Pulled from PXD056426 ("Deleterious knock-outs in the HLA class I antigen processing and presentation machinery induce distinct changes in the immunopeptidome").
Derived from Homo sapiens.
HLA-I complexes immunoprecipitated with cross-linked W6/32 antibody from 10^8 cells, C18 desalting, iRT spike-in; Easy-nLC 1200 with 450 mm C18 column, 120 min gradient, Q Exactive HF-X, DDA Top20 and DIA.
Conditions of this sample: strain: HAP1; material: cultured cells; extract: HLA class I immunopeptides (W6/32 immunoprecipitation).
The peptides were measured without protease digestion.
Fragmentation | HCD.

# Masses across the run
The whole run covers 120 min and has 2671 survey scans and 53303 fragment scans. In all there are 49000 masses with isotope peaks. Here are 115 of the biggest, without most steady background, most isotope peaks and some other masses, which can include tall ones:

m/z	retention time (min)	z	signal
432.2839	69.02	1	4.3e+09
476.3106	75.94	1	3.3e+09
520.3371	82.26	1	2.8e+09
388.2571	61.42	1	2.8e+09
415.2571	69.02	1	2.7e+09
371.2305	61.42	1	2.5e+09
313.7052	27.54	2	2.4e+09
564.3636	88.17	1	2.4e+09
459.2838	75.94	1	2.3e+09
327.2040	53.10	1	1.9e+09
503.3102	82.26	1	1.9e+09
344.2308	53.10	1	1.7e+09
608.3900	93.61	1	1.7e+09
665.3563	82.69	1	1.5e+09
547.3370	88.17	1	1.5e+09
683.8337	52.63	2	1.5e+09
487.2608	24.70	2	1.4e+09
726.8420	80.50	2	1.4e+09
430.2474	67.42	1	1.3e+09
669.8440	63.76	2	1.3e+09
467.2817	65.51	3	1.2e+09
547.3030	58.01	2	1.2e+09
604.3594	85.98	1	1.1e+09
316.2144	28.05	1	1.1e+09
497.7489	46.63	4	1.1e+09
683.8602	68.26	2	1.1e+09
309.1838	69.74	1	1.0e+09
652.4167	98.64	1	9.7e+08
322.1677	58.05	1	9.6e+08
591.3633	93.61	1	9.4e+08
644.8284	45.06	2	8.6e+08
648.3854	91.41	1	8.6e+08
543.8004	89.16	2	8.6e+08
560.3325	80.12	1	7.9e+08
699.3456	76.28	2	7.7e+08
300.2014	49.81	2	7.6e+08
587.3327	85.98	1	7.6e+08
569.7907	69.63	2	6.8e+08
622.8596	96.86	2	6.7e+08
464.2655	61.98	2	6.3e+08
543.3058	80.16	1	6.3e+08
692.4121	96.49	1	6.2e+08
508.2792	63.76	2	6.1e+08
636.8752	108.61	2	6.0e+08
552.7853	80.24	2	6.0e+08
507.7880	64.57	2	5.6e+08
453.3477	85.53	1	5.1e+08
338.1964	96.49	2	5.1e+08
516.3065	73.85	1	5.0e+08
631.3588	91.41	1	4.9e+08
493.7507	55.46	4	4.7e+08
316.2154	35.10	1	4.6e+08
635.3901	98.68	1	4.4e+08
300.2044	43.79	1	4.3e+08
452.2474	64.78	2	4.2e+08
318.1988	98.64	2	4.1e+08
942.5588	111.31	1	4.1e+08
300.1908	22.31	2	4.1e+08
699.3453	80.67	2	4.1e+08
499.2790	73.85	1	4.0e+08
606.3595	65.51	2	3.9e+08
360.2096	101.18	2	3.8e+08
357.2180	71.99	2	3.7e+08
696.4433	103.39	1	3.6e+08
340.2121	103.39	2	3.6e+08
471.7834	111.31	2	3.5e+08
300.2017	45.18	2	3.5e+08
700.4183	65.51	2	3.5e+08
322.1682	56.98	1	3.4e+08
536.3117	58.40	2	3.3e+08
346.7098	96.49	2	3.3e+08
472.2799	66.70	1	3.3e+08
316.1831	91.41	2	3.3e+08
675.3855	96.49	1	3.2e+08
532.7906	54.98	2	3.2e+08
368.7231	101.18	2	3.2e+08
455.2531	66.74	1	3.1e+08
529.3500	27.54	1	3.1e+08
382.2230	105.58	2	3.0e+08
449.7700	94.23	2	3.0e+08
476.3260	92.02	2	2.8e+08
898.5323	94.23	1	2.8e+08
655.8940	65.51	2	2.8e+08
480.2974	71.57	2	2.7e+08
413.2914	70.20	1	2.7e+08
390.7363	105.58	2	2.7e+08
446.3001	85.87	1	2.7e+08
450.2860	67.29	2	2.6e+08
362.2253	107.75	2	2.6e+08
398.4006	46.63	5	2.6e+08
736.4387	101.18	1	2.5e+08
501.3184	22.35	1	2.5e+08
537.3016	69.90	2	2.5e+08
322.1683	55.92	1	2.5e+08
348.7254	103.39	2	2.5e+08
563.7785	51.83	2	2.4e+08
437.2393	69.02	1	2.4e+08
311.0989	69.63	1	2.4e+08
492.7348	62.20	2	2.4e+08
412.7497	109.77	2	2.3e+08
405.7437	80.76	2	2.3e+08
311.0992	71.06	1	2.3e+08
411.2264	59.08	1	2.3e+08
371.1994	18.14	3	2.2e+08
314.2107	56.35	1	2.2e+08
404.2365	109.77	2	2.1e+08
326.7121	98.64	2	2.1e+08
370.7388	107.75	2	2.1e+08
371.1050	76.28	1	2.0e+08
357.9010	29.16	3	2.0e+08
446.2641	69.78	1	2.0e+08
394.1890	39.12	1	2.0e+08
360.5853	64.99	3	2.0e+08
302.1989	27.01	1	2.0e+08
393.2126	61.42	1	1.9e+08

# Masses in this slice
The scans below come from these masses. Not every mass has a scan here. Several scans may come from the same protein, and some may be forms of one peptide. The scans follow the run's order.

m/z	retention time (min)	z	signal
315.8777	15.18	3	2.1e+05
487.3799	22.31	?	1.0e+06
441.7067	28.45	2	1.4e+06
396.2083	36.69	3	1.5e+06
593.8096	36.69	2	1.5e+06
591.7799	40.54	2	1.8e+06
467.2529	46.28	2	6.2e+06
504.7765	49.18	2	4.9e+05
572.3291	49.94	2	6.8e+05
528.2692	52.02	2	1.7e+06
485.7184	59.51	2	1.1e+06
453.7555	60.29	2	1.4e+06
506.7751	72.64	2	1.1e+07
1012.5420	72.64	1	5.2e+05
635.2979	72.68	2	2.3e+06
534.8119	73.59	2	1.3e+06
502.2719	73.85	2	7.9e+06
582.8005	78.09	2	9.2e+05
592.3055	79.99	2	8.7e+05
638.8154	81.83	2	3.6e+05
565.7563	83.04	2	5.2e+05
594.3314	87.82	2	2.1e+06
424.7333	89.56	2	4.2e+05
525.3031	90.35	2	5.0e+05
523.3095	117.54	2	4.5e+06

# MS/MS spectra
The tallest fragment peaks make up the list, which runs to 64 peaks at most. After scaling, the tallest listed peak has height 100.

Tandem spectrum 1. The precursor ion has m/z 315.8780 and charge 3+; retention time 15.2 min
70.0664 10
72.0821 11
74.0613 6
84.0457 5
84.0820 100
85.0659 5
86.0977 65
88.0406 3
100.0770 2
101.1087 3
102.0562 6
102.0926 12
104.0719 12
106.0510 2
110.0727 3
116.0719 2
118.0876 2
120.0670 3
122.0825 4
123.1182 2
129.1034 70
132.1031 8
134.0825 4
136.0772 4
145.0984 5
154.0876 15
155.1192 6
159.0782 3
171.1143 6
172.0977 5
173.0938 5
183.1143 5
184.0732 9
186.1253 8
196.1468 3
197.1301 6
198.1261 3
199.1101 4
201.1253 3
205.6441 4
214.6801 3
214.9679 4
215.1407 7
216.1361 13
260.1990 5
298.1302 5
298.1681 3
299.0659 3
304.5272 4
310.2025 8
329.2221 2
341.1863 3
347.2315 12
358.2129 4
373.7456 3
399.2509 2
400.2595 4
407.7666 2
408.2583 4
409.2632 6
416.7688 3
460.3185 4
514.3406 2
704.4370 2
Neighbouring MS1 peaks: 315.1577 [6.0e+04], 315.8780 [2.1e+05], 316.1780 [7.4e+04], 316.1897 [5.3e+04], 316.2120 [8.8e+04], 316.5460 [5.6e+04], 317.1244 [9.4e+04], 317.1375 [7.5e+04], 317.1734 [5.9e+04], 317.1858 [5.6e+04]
Best match: KATGKISKL, 0.90; else KTQKLSKI, 0.05
More than one sequence is compatible with the scan.
Fragment annotation for the leading candidate: {"K-NH3 immonium": 84.0820, "L/I immonium": 86.0977, "y3": 347.2315, "prec-NH3+++": 310.2025, "y1": 132.1031, "y8++": 409.2632, "T immonium": 74.0613, "b2-NH3": 183.1143, "y2": 260.1990, "y8-H2O++": 400.2595, "y4": 460.3185, "b4": 358.2129, "y7++": 373.7456, "b4-NH3": 341.1863, "a1": 101.1087, "y3-H2O": 329.2221, "b8-NH3++": 399.2509, "b8++": 407.7666}

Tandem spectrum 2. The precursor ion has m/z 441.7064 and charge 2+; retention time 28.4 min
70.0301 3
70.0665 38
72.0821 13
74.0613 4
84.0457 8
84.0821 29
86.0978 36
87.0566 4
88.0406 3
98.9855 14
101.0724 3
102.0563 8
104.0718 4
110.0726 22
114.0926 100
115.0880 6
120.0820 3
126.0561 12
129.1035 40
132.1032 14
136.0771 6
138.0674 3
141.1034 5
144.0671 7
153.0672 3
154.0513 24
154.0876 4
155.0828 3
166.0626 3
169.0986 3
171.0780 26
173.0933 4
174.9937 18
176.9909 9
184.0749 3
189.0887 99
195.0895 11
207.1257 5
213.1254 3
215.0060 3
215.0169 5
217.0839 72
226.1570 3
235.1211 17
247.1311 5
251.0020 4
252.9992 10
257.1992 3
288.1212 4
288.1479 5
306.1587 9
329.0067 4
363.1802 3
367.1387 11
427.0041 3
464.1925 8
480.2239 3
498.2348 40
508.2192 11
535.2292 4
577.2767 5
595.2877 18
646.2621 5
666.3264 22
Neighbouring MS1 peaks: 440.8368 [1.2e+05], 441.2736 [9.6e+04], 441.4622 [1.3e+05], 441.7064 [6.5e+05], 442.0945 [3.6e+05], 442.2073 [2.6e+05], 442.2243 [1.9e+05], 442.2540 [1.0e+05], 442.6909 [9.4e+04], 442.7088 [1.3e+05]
Best match: SEAPHGGDL, 0.99
Fragment annotation: {"y1-H2O": 114.0926, "a2": 189.0887, "b2": 217.0839, "y5": 498.2348, "P immonium": 70.0665, "L/I immonium": 86.0978, "y7": 666.3264, "H immonium": 110.0726, "y6": 595.2877, "internal-PH": 235.1211, "y1": 132.1032, "internal-HGGD": 367.1387, "internal-HG": 195.0895, "internal-APH": 306.1587, "E immonium": 102.0563, "E-H2O immonium": 84.0457, "internal-PHGGD": 464.1925, "y2": 247.1311, "y6-H2O": 577.2767, "internal-AP-CO": 141.1034, "internal-PH-CO": 207.1257, "b3": 288.1212, "internal-AP": 169.0986, "y5-H2O": 480.2239, "internal-APHG": 363.1802, "D immonium": 88.0406}

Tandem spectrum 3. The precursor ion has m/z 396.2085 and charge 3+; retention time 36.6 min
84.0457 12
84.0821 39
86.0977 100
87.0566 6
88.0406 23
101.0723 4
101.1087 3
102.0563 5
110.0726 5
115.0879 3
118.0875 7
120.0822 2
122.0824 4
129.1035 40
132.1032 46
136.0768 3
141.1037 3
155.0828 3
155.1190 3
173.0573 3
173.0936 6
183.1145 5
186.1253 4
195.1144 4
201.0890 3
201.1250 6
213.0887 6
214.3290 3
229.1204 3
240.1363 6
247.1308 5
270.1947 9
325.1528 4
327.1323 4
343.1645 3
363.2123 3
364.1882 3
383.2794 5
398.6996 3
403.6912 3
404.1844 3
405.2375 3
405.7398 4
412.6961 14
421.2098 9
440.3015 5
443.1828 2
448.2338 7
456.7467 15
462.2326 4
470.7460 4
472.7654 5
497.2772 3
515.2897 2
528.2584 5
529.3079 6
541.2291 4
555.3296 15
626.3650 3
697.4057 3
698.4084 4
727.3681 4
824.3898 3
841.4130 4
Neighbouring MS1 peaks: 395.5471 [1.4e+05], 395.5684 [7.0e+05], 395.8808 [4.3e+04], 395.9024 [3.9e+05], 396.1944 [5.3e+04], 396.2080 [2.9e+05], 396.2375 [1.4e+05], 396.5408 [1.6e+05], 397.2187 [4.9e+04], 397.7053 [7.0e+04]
Best match: KEKEPDNVDL, 0.99
Fragment annotation: {"L/I immonium": 86.0977, "y1": 132.1032, "K-NH3 immonium": 84.0821, "D immonium": 88.0406, "b7-NH3++": 412.6961, "E-H2O immonium": 84.0457, "b7++": 421.2098, "internal-PD": 213.0887, "b2-H2O": 240.1363, "N immonium": 87.0566, "b9++": 528.2584, "E immonium": 102.0563, "y2": 247.1308, "b8-NH3++": 462.2326, "b6": 727.3681, "b7": 841.4130, "internal-PDN": 327.1323, "b8++": 470.7460, "internal-PDNVD": 541.2291, "b6++": 364.1882, "y2-H2O": 229.1204, "b4-H2O": 497.2772, "b7-NH3": 824.3898, "a1": 101.1087, "b4": 515.2897}
Another precursor seems to contribute: RLIGDAAKNQV/3 at m/z 395.57, with y1 118.0875, b2 270.1947, b3 383.2794, b4 440.3015, b5 555.3296, b6 626.3650, b7 697.4057

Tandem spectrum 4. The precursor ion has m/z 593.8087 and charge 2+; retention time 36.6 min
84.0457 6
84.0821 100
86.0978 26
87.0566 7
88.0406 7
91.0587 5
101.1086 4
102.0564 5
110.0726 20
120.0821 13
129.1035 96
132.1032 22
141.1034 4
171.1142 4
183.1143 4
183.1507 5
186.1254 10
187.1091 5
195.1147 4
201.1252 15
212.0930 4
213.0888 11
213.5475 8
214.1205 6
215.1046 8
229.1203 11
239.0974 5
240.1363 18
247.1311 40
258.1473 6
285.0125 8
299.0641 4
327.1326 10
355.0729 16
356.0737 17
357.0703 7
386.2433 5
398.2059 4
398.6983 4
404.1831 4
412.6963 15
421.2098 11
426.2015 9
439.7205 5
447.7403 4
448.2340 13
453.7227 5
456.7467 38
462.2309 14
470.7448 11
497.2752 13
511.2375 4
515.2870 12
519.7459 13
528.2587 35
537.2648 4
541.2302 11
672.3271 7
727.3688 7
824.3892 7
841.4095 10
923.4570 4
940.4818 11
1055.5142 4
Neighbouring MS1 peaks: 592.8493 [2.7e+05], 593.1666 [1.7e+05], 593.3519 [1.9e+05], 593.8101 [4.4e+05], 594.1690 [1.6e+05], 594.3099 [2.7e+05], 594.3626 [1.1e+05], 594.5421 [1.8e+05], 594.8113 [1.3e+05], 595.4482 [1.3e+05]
Same neutral mass as scan 3, at another charge and at about the same time. Recurring here: scan 3's b4, b6, b7, b7++, b8++, b9++, y1 and y2.
Best match: KEKEPDNVDL, 0.99
Fragment annotation: {"K-NH3 immonium": 84.0821, "y2": 247.1311, "b9++": 528.2587, "L/I immonium": 86.0978, "y1": 132.1032, "b2-H2O": 240.1363, "b7-NH3++": 412.6963, "b8-NH3++": 462.2309, "b9-NH3++": 519.7459, "b4-H2O": 497.2752, "b4": 515.2870, "internal-PDNVD": 541.2302, "b8": 940.4818, "b7++": 421.2098, "b8++": 470.7448, "y2-H2O": 229.1203, "b7": 841.4095, "internal-PDN": 327.1326, "internal-PDNV": 426.2015, "b6": 727.3688, "N immonium": 87.0566, "y6": 672.3271, "b7-NH3": 824.3892, "D immonium": 88.0406, "b2": 258.1473, "E-H2O immonium": 84.0457, "E immonium": 102.0564, "b3": 386.2433, "b9": 1055.5142, "a1": 101.1086, "b8-NH3": 923.4570}

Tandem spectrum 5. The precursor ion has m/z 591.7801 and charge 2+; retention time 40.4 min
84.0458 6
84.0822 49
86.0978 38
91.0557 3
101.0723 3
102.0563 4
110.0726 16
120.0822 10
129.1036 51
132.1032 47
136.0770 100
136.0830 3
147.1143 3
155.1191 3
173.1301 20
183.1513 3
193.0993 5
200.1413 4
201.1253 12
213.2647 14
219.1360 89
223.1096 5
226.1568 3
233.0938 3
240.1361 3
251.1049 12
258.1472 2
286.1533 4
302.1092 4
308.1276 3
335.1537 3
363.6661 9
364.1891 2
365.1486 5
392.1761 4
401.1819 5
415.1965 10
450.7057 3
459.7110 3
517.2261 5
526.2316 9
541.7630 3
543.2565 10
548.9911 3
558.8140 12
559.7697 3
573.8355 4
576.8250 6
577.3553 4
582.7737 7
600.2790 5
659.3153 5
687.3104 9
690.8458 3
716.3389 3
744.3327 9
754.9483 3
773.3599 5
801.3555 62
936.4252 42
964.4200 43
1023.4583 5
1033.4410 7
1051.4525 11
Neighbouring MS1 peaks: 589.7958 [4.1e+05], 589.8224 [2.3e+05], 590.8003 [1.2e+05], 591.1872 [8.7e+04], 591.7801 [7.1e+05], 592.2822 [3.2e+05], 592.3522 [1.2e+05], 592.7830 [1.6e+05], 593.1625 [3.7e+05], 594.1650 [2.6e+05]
Best match: REEQGSGGYSL, 0.99
Fragment annotation: {"Y immonium": 136.0770, "y2": 219.1360, "b8": 801.3555, "y1": 132.1032, "b9": 964.4200, "a9": 936.4252, "L/I immonium": 86.0978, "y2-H2O": 201.1253, "internal-YS": 251.1049, "b10": 1051.4525, "b4": 543.2565, "b3": 415.1965, "b7": 744.3327, "b7-H2O++": 363.6661, "b6": 687.3104, "b10++": 526.2316, "b10-H2O": 1033.4410, "prec-H2O++": 582.7737, "E-H2O immonium": 84.0458, "b8++": 401.1819, "a10": 1023.4583, "a8": 773.3599, "a6": 659.3153, "b5": 600.2790, "internal-YS-CO": 223.1096, "b10-H2O++": 517.2261, "internal-SGGY": 365.1486, "E immonium": 102.0563, "b8-H2O++": 392.1761, "b2": 286.1533, "Q immonium": 101.0723, "internal-GYS": 308.1276, "a7": 716.3389, "b6-H2O++": 335.1537, "internal-YS-H2O": 233.0938, "y3-H2O": 364.1891}

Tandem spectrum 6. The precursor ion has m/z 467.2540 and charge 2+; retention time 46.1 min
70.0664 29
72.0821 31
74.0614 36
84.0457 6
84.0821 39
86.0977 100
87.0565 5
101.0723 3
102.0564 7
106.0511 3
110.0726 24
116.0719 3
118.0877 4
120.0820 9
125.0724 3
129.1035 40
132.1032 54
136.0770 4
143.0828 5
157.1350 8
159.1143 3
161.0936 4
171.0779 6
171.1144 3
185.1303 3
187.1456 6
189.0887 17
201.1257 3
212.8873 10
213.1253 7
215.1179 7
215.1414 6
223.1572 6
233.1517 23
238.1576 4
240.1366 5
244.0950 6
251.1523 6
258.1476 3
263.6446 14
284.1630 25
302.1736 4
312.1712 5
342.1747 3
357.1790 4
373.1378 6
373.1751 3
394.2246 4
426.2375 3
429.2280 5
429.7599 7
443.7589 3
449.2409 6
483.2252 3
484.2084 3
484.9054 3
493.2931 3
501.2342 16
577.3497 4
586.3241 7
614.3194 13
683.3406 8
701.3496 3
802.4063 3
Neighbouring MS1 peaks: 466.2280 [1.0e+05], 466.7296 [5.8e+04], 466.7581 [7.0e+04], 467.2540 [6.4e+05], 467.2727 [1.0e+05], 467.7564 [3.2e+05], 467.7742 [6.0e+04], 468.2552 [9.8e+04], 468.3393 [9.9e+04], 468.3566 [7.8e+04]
Best match: KEDGAISTI, 0.95
Fragment annotation: {"L/I immonium": 86.0977, "y1": 132.1032, "K-NH3 immonium": 84.0821, "T immonium": 74.0614, "y2": 233.1517, "b5": 501.2342, "b6": 614.3194, "b7-H2O": 683.3406, "E immonium": 102.0564, "a6": 586.3241, "y2-H2O": 215.1414, "internal-DGA": 244.0950, "E-H2O immonium": 84.0457, "internal-EDGA": 373.1378, "b2-H2O": 240.1366, "y3-H2O": 302.1736, "internal-DGAI": 357.1790, "b3": 373.1751, "b7-H2O++": 342.1747, "b8": 802.4063, "b2": 258.1476, "b7": 701.3496, "b5-NH3": 484.2084, "b5-H2O": 483.2252}

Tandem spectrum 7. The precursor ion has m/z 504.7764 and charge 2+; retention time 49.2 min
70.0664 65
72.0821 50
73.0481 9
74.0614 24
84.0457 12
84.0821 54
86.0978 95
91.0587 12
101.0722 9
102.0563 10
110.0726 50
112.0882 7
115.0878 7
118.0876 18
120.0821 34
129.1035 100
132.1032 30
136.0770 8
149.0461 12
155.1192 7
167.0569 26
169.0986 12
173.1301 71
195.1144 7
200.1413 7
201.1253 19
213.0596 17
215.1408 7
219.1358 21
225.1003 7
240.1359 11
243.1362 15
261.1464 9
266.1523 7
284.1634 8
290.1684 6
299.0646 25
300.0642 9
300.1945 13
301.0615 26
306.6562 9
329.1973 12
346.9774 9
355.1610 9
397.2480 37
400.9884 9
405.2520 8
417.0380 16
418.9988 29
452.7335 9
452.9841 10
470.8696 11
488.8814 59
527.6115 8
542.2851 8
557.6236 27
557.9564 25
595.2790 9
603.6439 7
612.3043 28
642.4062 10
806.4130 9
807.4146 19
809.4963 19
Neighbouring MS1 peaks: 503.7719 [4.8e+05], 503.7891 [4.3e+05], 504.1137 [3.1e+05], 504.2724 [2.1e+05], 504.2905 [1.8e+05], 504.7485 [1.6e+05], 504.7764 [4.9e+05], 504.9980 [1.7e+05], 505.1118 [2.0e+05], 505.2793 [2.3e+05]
Best match: KEPEQPPAL, 0.99
Fragment annotation: {"L/I immonium": 86.0978, "P immonium": 70.0664, "K-NH3 immonium": 84.0821, "y4": 397.2480, "y1": 132.1032, "b5": 612.3043, "y3": 300.1945, "E-H2O immonium": 84.0457, "b2-H2O": 240.1359, "E immonium": 102.0563, "b5++": 306.6562, "internal-PEQ": 355.1610, "Q immonium": 101.0722, "b5-NH3": 595.2790, "b7": 806.4130, "internal-PPA": 266.1523}

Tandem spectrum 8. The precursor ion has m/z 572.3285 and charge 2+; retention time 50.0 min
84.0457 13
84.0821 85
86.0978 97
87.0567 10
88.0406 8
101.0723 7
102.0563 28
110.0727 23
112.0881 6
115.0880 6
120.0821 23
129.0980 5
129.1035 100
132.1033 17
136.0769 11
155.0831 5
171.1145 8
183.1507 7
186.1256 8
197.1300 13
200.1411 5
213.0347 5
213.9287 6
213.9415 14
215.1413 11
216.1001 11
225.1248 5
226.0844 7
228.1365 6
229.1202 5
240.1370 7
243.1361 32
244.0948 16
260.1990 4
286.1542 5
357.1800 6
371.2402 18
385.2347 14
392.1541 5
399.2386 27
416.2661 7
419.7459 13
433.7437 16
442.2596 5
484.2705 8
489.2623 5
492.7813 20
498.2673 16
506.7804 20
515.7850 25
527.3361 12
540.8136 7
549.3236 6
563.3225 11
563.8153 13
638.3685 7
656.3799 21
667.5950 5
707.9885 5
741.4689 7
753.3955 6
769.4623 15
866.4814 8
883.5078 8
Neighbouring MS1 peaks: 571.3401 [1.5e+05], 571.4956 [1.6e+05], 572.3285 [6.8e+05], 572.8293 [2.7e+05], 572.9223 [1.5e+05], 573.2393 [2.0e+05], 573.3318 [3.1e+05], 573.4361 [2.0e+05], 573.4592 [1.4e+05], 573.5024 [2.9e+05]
Best match: REIKELNEL, 0.99
Fragment annotation: {"L/I immonium": 86.0978, "K-NH3 immonium": 84.0821, "y2-H2O": 243.1361, "E immonium": 102.0563, "b3": 399.2386, "b5": 656.3799, "b8++": 506.7804, "a3": 371.2402, "y1": 132.1033, "b7-NH3++": 433.7437, "b8-NH3++": 498.2673, "b6": 769.4623, "b6++": 385.2347, "E-H2O immonium": 84.0457, "prec-NH3++": 563.8153, "b4": 527.3361, "prec-H2O++": 563.3225, "N immonium": 87.0567, "b7": 883.5078, "b7-NH3": 866.4814, "b5-H2O": 638.3685, "a6": 741.4689, "y3-H2O": 357.1800, "R-NH3 immonium": 112.0881, "b2": 286.1542, "b7++": 442.2596}

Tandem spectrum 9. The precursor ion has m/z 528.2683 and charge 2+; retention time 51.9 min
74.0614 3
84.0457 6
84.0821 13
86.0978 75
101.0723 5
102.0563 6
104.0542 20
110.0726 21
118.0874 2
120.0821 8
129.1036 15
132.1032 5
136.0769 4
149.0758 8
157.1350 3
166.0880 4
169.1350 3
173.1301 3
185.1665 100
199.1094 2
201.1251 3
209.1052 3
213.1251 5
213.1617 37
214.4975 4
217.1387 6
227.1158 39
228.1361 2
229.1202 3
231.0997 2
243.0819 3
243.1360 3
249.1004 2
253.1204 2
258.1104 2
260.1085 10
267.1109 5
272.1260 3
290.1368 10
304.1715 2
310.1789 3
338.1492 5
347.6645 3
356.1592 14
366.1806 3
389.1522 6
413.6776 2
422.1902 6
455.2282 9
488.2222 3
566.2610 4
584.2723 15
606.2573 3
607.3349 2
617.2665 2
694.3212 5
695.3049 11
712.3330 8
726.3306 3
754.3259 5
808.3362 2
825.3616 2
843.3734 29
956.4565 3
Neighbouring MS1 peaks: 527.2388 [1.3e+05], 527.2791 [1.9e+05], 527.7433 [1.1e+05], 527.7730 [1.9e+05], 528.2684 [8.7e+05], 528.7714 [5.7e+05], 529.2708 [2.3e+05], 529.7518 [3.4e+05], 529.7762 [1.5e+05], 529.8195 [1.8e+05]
Best match: VIMQEVEHA, 0.99
Fragment annotation: {"a2": 185.1665, "L/I immonium": 86.0978, "y2": 227.1158, "b2": 213.1617, "y7": 843.3734, "H immonium": 110.0726, "M immonium": 104.0542, "y5": 584.2723, "y3": 356.1592, "y6-NH3": 695.3049, "internal-MQ": 260.1085, "y4": 455.2282, "y6": 712.3330, "internal-MQE": 389.1522, "E immonium": 102.0563, "y7++": 422.1902, "E-H2O immonium": 84.0457, "y3-H2O": 338.1492, "Q immonium": 101.0723, "y6-H2O": 694.3212, "internal-EH": 267.1109, "y5-H2O": 566.2610, "y8": 956.4565, "y2-H2O": 209.1052, "y6-H2O++": 347.6645, "internal-EV": 229.1202, "internal-MQEV": 488.2222, "internal-EV-CO": 201.1251, "internal-VEH": 366.1806, "internal-EH-H2O": 249.1004, "internal-QE": 258.1104, "y7-H2O": 825.3616, "y7-NH3++": 413.6776}

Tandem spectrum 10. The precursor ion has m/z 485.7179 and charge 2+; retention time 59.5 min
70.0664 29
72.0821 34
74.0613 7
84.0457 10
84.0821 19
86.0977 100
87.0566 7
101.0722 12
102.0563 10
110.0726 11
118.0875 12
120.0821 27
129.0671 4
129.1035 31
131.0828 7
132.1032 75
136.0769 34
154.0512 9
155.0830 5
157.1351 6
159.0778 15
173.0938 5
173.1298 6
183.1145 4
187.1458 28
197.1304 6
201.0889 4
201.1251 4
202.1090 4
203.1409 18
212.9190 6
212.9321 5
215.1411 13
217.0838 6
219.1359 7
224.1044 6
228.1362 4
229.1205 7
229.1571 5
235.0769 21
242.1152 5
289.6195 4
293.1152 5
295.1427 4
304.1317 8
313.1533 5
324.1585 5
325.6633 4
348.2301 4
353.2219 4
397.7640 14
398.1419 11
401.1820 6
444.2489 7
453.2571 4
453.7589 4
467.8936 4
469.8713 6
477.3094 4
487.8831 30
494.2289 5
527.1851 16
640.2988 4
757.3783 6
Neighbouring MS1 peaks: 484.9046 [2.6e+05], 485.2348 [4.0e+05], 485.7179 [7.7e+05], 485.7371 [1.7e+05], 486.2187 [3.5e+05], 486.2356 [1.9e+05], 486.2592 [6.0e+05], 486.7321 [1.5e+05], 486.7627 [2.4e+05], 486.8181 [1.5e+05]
Best match: SM(+15.99)YEPGSAL, 0.99
Fragment annotation: {"L/I immonium": 86.0977, "y1": 132.1032, "Y immonium": 136.0769, "P immonium": 70.0664, "b2": 235.0769, "y2": 203.1409, "b4": 527.1851, "b3": 398.1419, "E-H2O immonium": 84.0457, "E immonium": 102.0563, "y5": 444.2489, "internal-PGS-H2O": 224.1044, "internal-PGSA": 313.1533, "internal-PGS": 242.1152}

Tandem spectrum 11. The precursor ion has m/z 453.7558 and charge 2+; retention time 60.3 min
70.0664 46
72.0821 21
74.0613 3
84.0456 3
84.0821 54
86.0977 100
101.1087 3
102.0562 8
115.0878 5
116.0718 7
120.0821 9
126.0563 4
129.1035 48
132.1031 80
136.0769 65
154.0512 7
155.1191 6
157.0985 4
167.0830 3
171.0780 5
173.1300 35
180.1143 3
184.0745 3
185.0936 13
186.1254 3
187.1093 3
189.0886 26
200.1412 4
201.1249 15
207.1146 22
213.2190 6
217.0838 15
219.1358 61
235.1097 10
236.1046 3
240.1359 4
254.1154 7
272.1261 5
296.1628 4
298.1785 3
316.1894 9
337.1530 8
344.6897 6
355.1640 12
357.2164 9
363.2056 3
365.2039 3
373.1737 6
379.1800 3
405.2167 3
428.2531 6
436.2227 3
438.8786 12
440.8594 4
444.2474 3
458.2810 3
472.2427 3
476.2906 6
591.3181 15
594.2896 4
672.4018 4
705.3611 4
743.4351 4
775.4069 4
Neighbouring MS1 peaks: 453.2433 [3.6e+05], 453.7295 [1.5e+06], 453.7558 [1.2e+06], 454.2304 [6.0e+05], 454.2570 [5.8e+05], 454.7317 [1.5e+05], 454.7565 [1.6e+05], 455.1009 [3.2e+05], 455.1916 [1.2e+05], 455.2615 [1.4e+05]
Best match: YAKIDPSL, 0.99
Fragment annotation: {"L/I immonium": 86.0977, "y1": 132.1031, "Y immonium": 136.0769, "y2": 219.1358, "K-NH3 immonium": 84.0821, "P immonium": 70.0664, "a2": 207.1146, "b5": 591.3181, "y2-H2O": 201.1249, "internal-PS": 185.0936, "b2": 235.1097, "y3": 316.1894, "internal-KID": 357.2164, "internal-AKID": 428.2531, "b4": 476.2906, "b6++": 344.6897, "b7": 775.4069, "y6": 672.4018, "internal-PS-CO": 157.0985, "y7": 743.4351, "b5++": 296.1628, "internal-AK": 200.1412, "internal-PS-H2O": 167.0830, "b3": 363.2056, "y3-H2O": 298.1785, "K immonium": 101.1087, "b4-H2O": 458.2810}

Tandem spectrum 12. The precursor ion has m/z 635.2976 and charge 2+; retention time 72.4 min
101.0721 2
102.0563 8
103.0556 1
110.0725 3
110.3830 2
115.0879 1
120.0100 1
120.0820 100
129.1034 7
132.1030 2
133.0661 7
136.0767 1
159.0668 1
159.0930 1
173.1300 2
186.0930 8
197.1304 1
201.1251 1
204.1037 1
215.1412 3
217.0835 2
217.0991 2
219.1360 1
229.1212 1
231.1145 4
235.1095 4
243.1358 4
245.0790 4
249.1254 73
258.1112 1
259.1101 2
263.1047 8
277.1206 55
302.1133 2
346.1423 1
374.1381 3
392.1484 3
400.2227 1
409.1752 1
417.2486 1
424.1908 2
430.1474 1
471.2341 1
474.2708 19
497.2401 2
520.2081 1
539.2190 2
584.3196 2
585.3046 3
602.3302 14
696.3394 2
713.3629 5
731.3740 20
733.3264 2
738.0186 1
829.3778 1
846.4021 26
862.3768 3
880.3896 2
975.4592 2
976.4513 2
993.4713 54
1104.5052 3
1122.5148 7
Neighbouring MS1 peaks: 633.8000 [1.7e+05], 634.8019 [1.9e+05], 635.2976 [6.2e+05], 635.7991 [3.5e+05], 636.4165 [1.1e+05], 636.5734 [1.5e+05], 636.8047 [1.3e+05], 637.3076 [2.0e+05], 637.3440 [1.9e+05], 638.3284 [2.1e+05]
Best match: FEFDEQGREL, 0.99
Fragment annotation: {"F immonium": 120.0820, "a2": 249.1254, "b2": 277.1206, "y8": 993.4713, "y7": 846.4021, "y6": 731.3740, "y4": 474.2708, "y5": 602.3302, "E immonium": 102.0563, "internal-QG": 186.0930, "internal-FD": 263.1047, "y9": 1122.5148, "y6-H2O": 713.3629, "y2-H2O": 243.1358, "internal-DE": 245.0790, "internal-FD-CO": 235.1095, "y5-NH3": 585.3046, "internal-EFD-H2O": 374.1381, "y9-H2O": 1104.5052, "internal-EFD": 392.1484, "y1": 132.1030, "y8-NH3": 976.4513, "y8++": 497.2401, "b2-H2O": 259.1101, "y5-H2O": 584.3196, "Q immonium": 101.0721, "internal-DE-CO": 217.0835, "y8-H2O": 975.4592, "b3": 424.1908, "b4": 539.2190, "y3": 417.2486, "y7-NH3": 829.3778, "internal-EQ": 258.1112, "internal-EQGR": 471.2341, "y3-NH3": 400.2227, "internal-FDEQ": 520.2081}

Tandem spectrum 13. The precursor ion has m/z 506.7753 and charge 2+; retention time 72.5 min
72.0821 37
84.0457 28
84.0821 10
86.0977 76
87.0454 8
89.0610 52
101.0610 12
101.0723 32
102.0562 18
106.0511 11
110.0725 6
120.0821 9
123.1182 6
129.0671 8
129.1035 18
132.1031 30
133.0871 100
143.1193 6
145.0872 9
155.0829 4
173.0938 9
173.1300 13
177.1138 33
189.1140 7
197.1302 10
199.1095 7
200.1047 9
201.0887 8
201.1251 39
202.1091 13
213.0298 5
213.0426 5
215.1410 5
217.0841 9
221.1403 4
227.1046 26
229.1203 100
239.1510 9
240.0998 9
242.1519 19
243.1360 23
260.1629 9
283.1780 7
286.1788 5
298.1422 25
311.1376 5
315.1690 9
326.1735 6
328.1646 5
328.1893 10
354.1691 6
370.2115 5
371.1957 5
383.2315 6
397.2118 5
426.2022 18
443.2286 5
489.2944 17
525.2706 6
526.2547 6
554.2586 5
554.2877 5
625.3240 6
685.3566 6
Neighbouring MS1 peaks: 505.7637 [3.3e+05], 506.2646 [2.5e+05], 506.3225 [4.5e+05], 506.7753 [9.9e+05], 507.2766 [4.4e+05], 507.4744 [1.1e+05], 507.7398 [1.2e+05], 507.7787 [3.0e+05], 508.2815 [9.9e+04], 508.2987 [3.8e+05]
Best match: VEVPEAQQL, 0.99
Fragment annotation: {"b2": 229.1203, "L/I immonium": 86.0977, "a2": 201.1251, "V immonium": 72.0821, "Q immonium": 101.0723, "y1": 132.1031, "E-H2O immonium": 84.0457, "internal-PEA": 298.1422, "y2-NH3": 243.1360, "y2-H2O": 242.1519, "E immonium": 102.0562, "internal-PEAQ": 426.2022, "b3": 328.1893, "y2": 260.1629, "y6": 685.3566, "b6": 625.3240, "internal-EVP": 326.1735, "b5": 554.2877, "y3-H2O": 370.2115, "internal-VPEA": 397.2118, "y3-NH3": 371.1957, "internal-PEAQQ": 554.2586, "internal-AQQ": 328.1646}

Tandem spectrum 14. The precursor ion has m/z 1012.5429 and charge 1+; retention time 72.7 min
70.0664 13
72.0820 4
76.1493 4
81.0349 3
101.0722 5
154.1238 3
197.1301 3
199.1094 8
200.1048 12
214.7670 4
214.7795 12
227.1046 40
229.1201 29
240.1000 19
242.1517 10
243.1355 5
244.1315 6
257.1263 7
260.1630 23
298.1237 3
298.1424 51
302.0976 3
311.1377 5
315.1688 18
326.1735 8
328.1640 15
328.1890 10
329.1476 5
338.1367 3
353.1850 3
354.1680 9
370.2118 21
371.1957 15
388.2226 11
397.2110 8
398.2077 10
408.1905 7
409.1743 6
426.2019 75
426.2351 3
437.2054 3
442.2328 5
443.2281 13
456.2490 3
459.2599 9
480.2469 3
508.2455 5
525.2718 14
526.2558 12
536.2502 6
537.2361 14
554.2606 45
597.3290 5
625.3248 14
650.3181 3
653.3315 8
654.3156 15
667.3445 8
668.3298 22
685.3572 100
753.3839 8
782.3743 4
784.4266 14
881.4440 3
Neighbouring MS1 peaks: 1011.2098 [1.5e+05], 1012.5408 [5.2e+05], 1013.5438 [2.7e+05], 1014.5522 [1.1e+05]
The same neutral mass as scan 13, in a different charge state and at about the same time. Shared peaks include that scan's b2, b3, b6, y2 and y6.
Best match: VEVPEAQQL, 0.99
Fragment annotation: {"y6": 685.3572, "internal-PEAQ": 426.2019, "internal-PEA": 298.1424, "internal-PEAQQ": 554.2606, "b2": 229.1201, "y2": 260.1630, "y6-NH3": 668.3298, "y3-H2O": 370.2118, "internal-AQQ": 328.1640, "b6": 625.3248, "y7": 784.4266, "P immonium": 70.0664, "y3": 388.2226, "b3": 328.1890, "y2-H2O": 242.1517, "y4": 459.2599, "b7": 753.3839, "internal-EVP": 326.1735, "y6-H2O": 667.3445, "internal-VPEA": 397.2110, "Q immonium": 101.0722, "y4-NH3": 442.2328, "internal-EAQ": 329.1476, "a6": 597.3290, "internal-EAQ-H2O": 311.1377, "V immonium": 72.0820, "b8": 881.4440}

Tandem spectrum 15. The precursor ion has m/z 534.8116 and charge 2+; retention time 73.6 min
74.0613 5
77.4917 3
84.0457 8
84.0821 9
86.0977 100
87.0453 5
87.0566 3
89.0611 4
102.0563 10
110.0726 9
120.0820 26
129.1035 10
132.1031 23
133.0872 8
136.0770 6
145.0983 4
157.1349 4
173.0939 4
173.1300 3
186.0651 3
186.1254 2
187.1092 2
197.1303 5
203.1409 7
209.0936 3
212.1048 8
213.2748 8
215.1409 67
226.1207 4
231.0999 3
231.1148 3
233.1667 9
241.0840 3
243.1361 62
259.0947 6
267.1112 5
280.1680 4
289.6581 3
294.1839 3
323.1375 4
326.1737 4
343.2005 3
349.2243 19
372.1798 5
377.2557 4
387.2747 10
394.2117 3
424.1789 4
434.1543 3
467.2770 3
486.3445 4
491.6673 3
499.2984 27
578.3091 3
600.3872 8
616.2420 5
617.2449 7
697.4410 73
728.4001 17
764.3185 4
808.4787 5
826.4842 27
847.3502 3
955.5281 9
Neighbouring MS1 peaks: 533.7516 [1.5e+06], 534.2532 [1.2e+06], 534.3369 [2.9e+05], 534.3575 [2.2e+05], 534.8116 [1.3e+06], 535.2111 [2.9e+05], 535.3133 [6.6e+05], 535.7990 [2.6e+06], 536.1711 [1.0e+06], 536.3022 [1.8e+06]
Best match: LEEPNVRVL, 0.95
Fragment annotation: {"L/I immonium": 86.0977, "y6": 697.4410, "a2": 215.1409, "b2": 243.1361, "y7": 826.4842, "y1": 132.1031, "y6++": 349.2243, "E immonium": 102.0563, "y3": 387.2747, "y8": 955.5281, "E-H2O immonium": 84.0457, "internal-PN": 212.1048, "y5": 600.3872, "internal-EE": 259.0947, "y7-H2O": 808.4787, "b3": 372.1798, "y4": 486.3445, "internal-PNVR": 467.2770, "internal-EE-H2O": 241.0840, "N immonium": 87.0566, "internal-EE-CO": 231.0999}

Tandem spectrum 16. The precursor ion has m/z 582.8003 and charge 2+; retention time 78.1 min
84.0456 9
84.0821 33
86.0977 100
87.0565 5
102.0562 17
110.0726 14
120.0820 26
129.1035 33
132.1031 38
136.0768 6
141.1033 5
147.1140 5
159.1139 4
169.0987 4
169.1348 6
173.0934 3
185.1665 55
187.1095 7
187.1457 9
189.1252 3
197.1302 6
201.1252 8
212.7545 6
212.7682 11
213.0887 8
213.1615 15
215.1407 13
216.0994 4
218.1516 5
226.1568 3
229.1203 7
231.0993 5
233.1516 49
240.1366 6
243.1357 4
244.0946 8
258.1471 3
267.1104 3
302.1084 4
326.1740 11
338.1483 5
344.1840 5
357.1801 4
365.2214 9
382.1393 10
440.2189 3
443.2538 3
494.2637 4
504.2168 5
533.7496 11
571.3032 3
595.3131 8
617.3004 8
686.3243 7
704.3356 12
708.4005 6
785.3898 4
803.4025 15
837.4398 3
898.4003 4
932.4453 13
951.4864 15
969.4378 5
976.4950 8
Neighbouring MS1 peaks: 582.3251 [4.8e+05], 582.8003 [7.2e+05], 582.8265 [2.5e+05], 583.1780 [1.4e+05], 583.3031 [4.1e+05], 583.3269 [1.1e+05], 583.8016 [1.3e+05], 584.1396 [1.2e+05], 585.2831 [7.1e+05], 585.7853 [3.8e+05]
Best match: KEMDLSVETL, 0.99
Fragment annotation: {"L/I immonium": 86.0977, "y2": 233.1516, "y1": 132.1031, "K-NH3 immonium": 84.0821, "E immonium": 102.0562, "b7": 803.4025, "y2-H2O": 215.1407, "b8": 932.4453, "b6": 704.3356, "E-H2O immonium": 84.0456, "b5": 617.3004, "b6-H2O": 686.3243, "b2-H2O": 240.1366, "y3-H2O": 344.1840, "b4": 504.2168, "b7-H2O": 785.3898, "y4-H2O": 443.2538, "b2": 258.1471}

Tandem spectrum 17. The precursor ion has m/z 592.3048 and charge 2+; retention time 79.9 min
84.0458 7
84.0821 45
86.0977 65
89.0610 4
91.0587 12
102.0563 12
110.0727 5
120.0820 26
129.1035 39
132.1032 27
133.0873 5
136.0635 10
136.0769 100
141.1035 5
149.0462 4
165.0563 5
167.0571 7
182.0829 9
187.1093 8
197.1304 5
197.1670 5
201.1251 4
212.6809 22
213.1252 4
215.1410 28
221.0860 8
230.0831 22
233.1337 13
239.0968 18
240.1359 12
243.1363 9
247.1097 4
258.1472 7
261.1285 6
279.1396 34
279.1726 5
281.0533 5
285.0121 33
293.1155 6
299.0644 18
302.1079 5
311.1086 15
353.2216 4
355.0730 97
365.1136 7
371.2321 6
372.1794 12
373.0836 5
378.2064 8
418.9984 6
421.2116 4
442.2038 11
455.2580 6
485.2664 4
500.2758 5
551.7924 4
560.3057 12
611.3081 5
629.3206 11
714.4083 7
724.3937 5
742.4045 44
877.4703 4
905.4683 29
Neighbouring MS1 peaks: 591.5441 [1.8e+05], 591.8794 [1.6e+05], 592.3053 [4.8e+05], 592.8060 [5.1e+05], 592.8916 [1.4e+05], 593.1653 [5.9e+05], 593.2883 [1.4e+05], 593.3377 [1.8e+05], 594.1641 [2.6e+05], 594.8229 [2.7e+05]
Best match: KELEEIYM(+15.99)L, 0.99
Fragment annotation: {"Y immonium": 136.0769, "L/I immonium": 86.0977, "K-NH3 immonium": 84.0821, "b6": 742.4045, "y2": 279.1396, "b7": 905.4683, "y2-CH4SO": 215.1410, "y1": 132.1032, "b2-H2O": 240.1359, "E immonium": 102.0563, "internal-ELE": 372.1794, "prec-CH4SO++": 560.3057, "b5": 629.3206, "y3": 442.2038, "y3-CH4SO": 378.2064, "a6": 714.4083, "b2": 258.1472, "E-H2O immonium": 84.0458, "y2-H2O": 261.1285, "b3": 371.2321, "b5-H2O": 611.3081, "b6-H2O": 724.3937, "b4": 500.2758, "b3-H2O": 353.2216, "a7": 877.4703, "internal-LEEI": 485.2664}

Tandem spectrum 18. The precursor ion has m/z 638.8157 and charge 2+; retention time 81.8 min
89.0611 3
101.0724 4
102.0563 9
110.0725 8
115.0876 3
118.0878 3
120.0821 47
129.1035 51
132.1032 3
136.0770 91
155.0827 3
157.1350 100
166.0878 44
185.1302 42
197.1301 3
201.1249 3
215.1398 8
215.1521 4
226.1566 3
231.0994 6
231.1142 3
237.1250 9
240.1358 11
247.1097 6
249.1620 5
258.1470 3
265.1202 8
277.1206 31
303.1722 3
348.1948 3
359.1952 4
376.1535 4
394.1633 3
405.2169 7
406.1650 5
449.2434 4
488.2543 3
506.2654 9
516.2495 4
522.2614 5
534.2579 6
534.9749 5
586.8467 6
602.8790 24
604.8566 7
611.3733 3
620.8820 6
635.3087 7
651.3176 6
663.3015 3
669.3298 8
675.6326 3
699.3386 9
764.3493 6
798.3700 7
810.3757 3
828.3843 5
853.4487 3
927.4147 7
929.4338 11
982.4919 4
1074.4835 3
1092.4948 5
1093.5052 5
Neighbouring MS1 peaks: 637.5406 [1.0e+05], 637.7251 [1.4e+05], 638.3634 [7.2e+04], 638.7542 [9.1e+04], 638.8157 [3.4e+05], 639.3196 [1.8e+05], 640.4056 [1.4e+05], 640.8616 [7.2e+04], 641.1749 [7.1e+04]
Best match: ALYTEKFEEF, 0.99
Fragment annotation: {"a2": 157.1350, "Y immonium": 136.0770, "F immonium": 120.0821, "y1": 166.0878, "b2": 185.1302, "y2-H2O": 277.1206, "internal-EK-H2O": 240.1358, "y7": 929.4338, "E immonium": 102.0563, "y5": 699.3386, "internal-TEKF": 506.2654, "internal-YT-CO": 237.1250, "internal-YT": 265.1202, "internal-EKF": 405.2169, "internal-EKFE": 534.2579, "internal-TE": 231.0994, "internal-YT-H2O": 247.1097, "y6": 828.3843, "y8 iso1": 1093.5052, "internal-YTEK": 522.2614, "y3-H2O": 406.1650, "y8": 1092.4948, "internal-TEK": 359.1952, "b8": 982.4919, "b4": 449.2434, "internal-YTE-H2O": 376.1535, "b7": 853.4487, "internal-YTE": 394.1633, "internal-EK": 258.1470, "y8-H2O": 1074.4835, "y6-H2O": 810.3757, "b3": 348.1948}

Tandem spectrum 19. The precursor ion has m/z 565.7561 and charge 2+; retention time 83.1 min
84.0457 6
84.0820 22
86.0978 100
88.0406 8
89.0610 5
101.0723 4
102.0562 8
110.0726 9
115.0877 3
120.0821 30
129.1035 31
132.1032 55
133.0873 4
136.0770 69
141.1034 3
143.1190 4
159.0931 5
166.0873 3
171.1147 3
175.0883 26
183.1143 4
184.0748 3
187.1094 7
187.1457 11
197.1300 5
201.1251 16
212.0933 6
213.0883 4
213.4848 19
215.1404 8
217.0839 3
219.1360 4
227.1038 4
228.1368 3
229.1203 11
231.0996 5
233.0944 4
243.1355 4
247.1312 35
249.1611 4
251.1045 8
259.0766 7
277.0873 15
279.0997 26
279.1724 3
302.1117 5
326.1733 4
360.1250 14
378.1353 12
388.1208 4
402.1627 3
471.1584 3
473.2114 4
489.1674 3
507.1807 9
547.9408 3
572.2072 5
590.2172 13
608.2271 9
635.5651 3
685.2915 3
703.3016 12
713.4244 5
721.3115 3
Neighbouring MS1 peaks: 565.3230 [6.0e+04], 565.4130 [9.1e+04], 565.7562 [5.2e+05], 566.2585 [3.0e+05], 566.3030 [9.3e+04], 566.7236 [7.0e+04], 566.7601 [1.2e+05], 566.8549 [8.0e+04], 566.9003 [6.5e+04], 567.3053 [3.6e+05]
Best match: TEM(+15.99)ETIYDL, 0.99
Fragment annotation: {"L/I immonium": 86.0978, "Y immonium": 136.0770, "y1": 132.1032, "y2": 247.1312, "internal-YD": 279.0997, "internal-EM(+15.99)": 277.0873, "b3-H2O": 360.1250, "b5-H2O": 590.2172, "b3": 378.1353, "b6-H2O": 703.3016, "y2-H2O": 229.1203, "internal-TI-CO": 187.1457, "b5": 608.2271, "b4": 507.1807, "internal-YD-CO": 251.1045, "internal-TI": 215.1404, "D immonium": 88.0406, "E immonium": 102.0562, "internal-EM(+15.99)-H2O": 259.0766, "E-H2O immonium": 84.0457, "b2": 231.0996, "internal-TI-H2O": 197.1300, "b2-H2O": 213.0883, "b6": 721.3115, "b4-H2O": 489.1674}

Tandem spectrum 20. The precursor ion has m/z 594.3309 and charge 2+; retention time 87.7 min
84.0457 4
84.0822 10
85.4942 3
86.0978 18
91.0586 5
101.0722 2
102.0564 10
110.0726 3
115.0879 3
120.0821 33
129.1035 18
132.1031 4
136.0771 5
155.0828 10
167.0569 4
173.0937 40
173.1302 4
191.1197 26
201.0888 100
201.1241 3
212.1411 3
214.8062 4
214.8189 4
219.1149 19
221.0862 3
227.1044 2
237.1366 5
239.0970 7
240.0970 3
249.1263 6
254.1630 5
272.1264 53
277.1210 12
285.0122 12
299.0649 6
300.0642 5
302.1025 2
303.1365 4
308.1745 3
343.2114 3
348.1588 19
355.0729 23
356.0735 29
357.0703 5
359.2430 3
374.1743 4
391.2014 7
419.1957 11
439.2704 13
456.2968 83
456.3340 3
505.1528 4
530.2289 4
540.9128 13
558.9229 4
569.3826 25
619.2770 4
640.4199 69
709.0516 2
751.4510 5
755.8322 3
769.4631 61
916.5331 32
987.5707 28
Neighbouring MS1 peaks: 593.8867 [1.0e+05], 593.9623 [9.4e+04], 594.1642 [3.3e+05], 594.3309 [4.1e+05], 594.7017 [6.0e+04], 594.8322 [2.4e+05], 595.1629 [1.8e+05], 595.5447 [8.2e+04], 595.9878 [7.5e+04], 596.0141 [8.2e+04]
Best match: AEAFEAIPRAL, 0.99
Fragment annotation: {"b2": 201.0888, "y4": 456.2968, "y6": 640.4199, "y7": 769.4631, "b3": 272.1264, "a2": 173.0937, "F immonium": 120.0821, "y8": 916.5331, "y9": 987.5707, "internal-AF-CO": 191.1197, "y5": 569.3826, "internal-AF": 219.1149, "internal-EAF": 348.1588, "L/I immonium": 86.0978, "y4-NH3": 439.2704, "internal-FE": 277.1210, "b4": 419.1957, "E immonium": 102.0564, "a4": 391.2014, "internal-FE-CO": 249.1263, "y7-H2O": 751.4510, "internal-PR": 254.1630, "E-H2O immonium": 84.0457, "b6": 619.2770, "b5-H2O": 530.2289, "y1": 132.1031, "y3": 359.2430}

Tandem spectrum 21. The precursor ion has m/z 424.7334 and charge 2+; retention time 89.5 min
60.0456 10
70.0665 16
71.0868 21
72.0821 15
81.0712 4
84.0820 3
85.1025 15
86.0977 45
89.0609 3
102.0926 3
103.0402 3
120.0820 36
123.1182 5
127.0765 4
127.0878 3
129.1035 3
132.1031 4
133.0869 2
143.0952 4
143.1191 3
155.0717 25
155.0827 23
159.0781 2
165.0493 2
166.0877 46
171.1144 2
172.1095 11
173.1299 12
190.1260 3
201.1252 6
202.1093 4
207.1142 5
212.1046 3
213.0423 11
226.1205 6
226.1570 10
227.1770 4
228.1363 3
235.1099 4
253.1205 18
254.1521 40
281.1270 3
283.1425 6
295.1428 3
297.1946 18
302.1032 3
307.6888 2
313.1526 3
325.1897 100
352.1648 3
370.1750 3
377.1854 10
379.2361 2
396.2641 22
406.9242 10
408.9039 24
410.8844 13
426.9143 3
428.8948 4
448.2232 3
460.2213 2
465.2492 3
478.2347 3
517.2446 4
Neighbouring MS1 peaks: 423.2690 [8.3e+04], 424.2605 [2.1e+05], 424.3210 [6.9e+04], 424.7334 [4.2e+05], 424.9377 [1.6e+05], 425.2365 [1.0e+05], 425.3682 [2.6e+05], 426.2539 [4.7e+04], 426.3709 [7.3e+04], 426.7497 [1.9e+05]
Best match: GLGPASLSF, 0.98
Fragment annotation: {"b4": 325.1897, "y1": 166.0877, "L/I immonium": 86.0977, "F immonium": 120.0820, "internal-GP": 155.0827, "a4": 297.1946, "y2": 253.1205, "P immonium": 70.0665, "internal-SL-CO": 173.1299, "S immonium": 60.0456, "internal-GPA": 226.1205, "internal-SL": 201.1252, "y2-H2O": 235.1099, "b6-H2O": 465.2492, "internal-GPAS": 313.1526, "a2": 143.1191, "internal-GP-CO": 127.0878, "b3": 228.1363, "internal-AS": 159.0781, "b2": 171.1144}

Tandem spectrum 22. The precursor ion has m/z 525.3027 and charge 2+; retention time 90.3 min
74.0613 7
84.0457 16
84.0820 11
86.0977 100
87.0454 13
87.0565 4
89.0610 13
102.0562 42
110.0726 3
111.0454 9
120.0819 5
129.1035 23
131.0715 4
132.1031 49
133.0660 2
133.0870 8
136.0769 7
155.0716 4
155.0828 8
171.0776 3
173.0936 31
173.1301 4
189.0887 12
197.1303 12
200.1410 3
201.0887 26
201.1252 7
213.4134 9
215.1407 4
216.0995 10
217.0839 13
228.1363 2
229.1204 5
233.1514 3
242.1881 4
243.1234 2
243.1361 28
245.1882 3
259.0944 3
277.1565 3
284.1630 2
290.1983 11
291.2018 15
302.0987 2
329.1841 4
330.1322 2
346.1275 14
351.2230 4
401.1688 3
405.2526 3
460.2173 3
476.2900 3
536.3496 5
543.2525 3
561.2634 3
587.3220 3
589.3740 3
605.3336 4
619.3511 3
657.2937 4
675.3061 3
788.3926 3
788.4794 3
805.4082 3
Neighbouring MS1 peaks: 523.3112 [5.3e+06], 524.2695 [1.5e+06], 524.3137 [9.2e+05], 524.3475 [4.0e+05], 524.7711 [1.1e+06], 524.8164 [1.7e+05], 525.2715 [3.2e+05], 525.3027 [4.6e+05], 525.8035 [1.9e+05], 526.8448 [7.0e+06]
Best match: AEEALKYLL, 0.99
Fragment annotation: {"L/I immonium": 86.0977, "y1": 132.1031, "E immonium": 102.0562, "a2": 173.0936, "b2": 201.0887, "E-H2O immonium": 84.0457, "K-NH3 immonium": 84.0820, "Y immonium": 136.0769, "y4": 536.3496, "internal-LKY": 405.2526, "internal-ALKY": 476.2900, "b4": 401.1688, "b7-NH3": 788.3926, "b7": 805.4082, "y2": 245.1882, "b3": 330.1322}

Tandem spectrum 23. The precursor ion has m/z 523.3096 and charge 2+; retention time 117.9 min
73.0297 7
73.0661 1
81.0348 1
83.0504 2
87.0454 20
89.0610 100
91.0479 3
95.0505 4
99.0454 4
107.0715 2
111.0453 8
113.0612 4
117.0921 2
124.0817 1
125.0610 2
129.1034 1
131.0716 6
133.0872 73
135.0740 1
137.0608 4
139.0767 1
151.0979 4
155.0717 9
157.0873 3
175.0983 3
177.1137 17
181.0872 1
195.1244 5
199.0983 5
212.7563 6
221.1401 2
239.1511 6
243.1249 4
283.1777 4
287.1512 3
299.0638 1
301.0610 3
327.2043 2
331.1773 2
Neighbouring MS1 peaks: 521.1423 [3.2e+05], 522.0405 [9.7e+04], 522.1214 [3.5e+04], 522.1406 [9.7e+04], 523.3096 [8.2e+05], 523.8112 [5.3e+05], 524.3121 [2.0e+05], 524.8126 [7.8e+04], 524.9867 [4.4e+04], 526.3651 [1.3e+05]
Best match: no reliable match

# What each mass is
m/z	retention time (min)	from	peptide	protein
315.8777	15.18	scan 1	KATGKISKL	RUVBL2
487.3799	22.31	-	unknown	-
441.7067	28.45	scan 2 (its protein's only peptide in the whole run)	SEAPHGGDL	ZNF142 (rests on one peptide)
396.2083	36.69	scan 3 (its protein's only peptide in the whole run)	KEKEPDNVDL	CARD10 (rests on one peptide)
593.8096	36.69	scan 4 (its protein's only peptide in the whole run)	KEKEPDNVDL	CARD10 (rests on one peptide)
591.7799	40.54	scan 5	REEQGSGGYSL	E2F7
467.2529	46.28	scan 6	KEDGAISTI	CCT8
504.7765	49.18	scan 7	KEPEQPPAL	LPCAT1
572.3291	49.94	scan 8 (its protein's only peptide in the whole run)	REIKELNEL	LRRFIP1 (rests on one peptide)
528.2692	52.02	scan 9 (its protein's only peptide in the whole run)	VIMQEVEHA	PARM1 (rests on one peptide)
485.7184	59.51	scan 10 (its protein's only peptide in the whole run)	SM(+15.99)YEPGSAL	GIT1 (rests on one peptide)
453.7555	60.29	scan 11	YAKIDPSL	CPT1A
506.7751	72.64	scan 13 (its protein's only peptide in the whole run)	VEVPEAQQL	KDM5C (rests on one peptide)
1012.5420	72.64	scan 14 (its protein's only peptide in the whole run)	VEVPEAQQL	KDM5C (rests on one peptide)
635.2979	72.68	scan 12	FEFDEQGREL	ELP1
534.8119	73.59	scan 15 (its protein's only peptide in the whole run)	LEEPNVRVL	SPR (rests on one peptide)
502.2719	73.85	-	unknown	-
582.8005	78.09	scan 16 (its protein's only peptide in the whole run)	KEMDLSVETL	BORCS5 (rests on one peptide)
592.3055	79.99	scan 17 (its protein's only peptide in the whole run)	KELEEIYM(+15.99)L	CHD1 (or a close relative) (rests on one peptide)
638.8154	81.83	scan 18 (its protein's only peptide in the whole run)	ALYTEKFEEF	TXLNA (rests on one peptide)
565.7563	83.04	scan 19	TEM(+15.99)ETIYDL	RUVBL2
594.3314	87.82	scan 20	AEAFEAIPRAL	CCT8
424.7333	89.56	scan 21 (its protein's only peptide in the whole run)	GLGPASLSF	AP4M1 (rests on one peptide)
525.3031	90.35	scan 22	AEEALKYLL	ELP1
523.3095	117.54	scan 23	unknown	-

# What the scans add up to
- Scans 1 and 19: 2 peptides of RuvB-like 2 (RUVBL2, Q9Y230). These scans cover residues 166-174 and 197-205 of its 463 residues.
- Scans 6 and 20: 2 peptides of T-complex protein 1 subunit theta (CCT8, P50990). These scans cover residues 367-375 and 442-452 of its 548 residues.
- Scans 12 and 22: 2 peptides of Elongator complex protein 1 (ELP1, O95163). These scans cover residues 874-882 and 1246-1255 of its 1332 residues.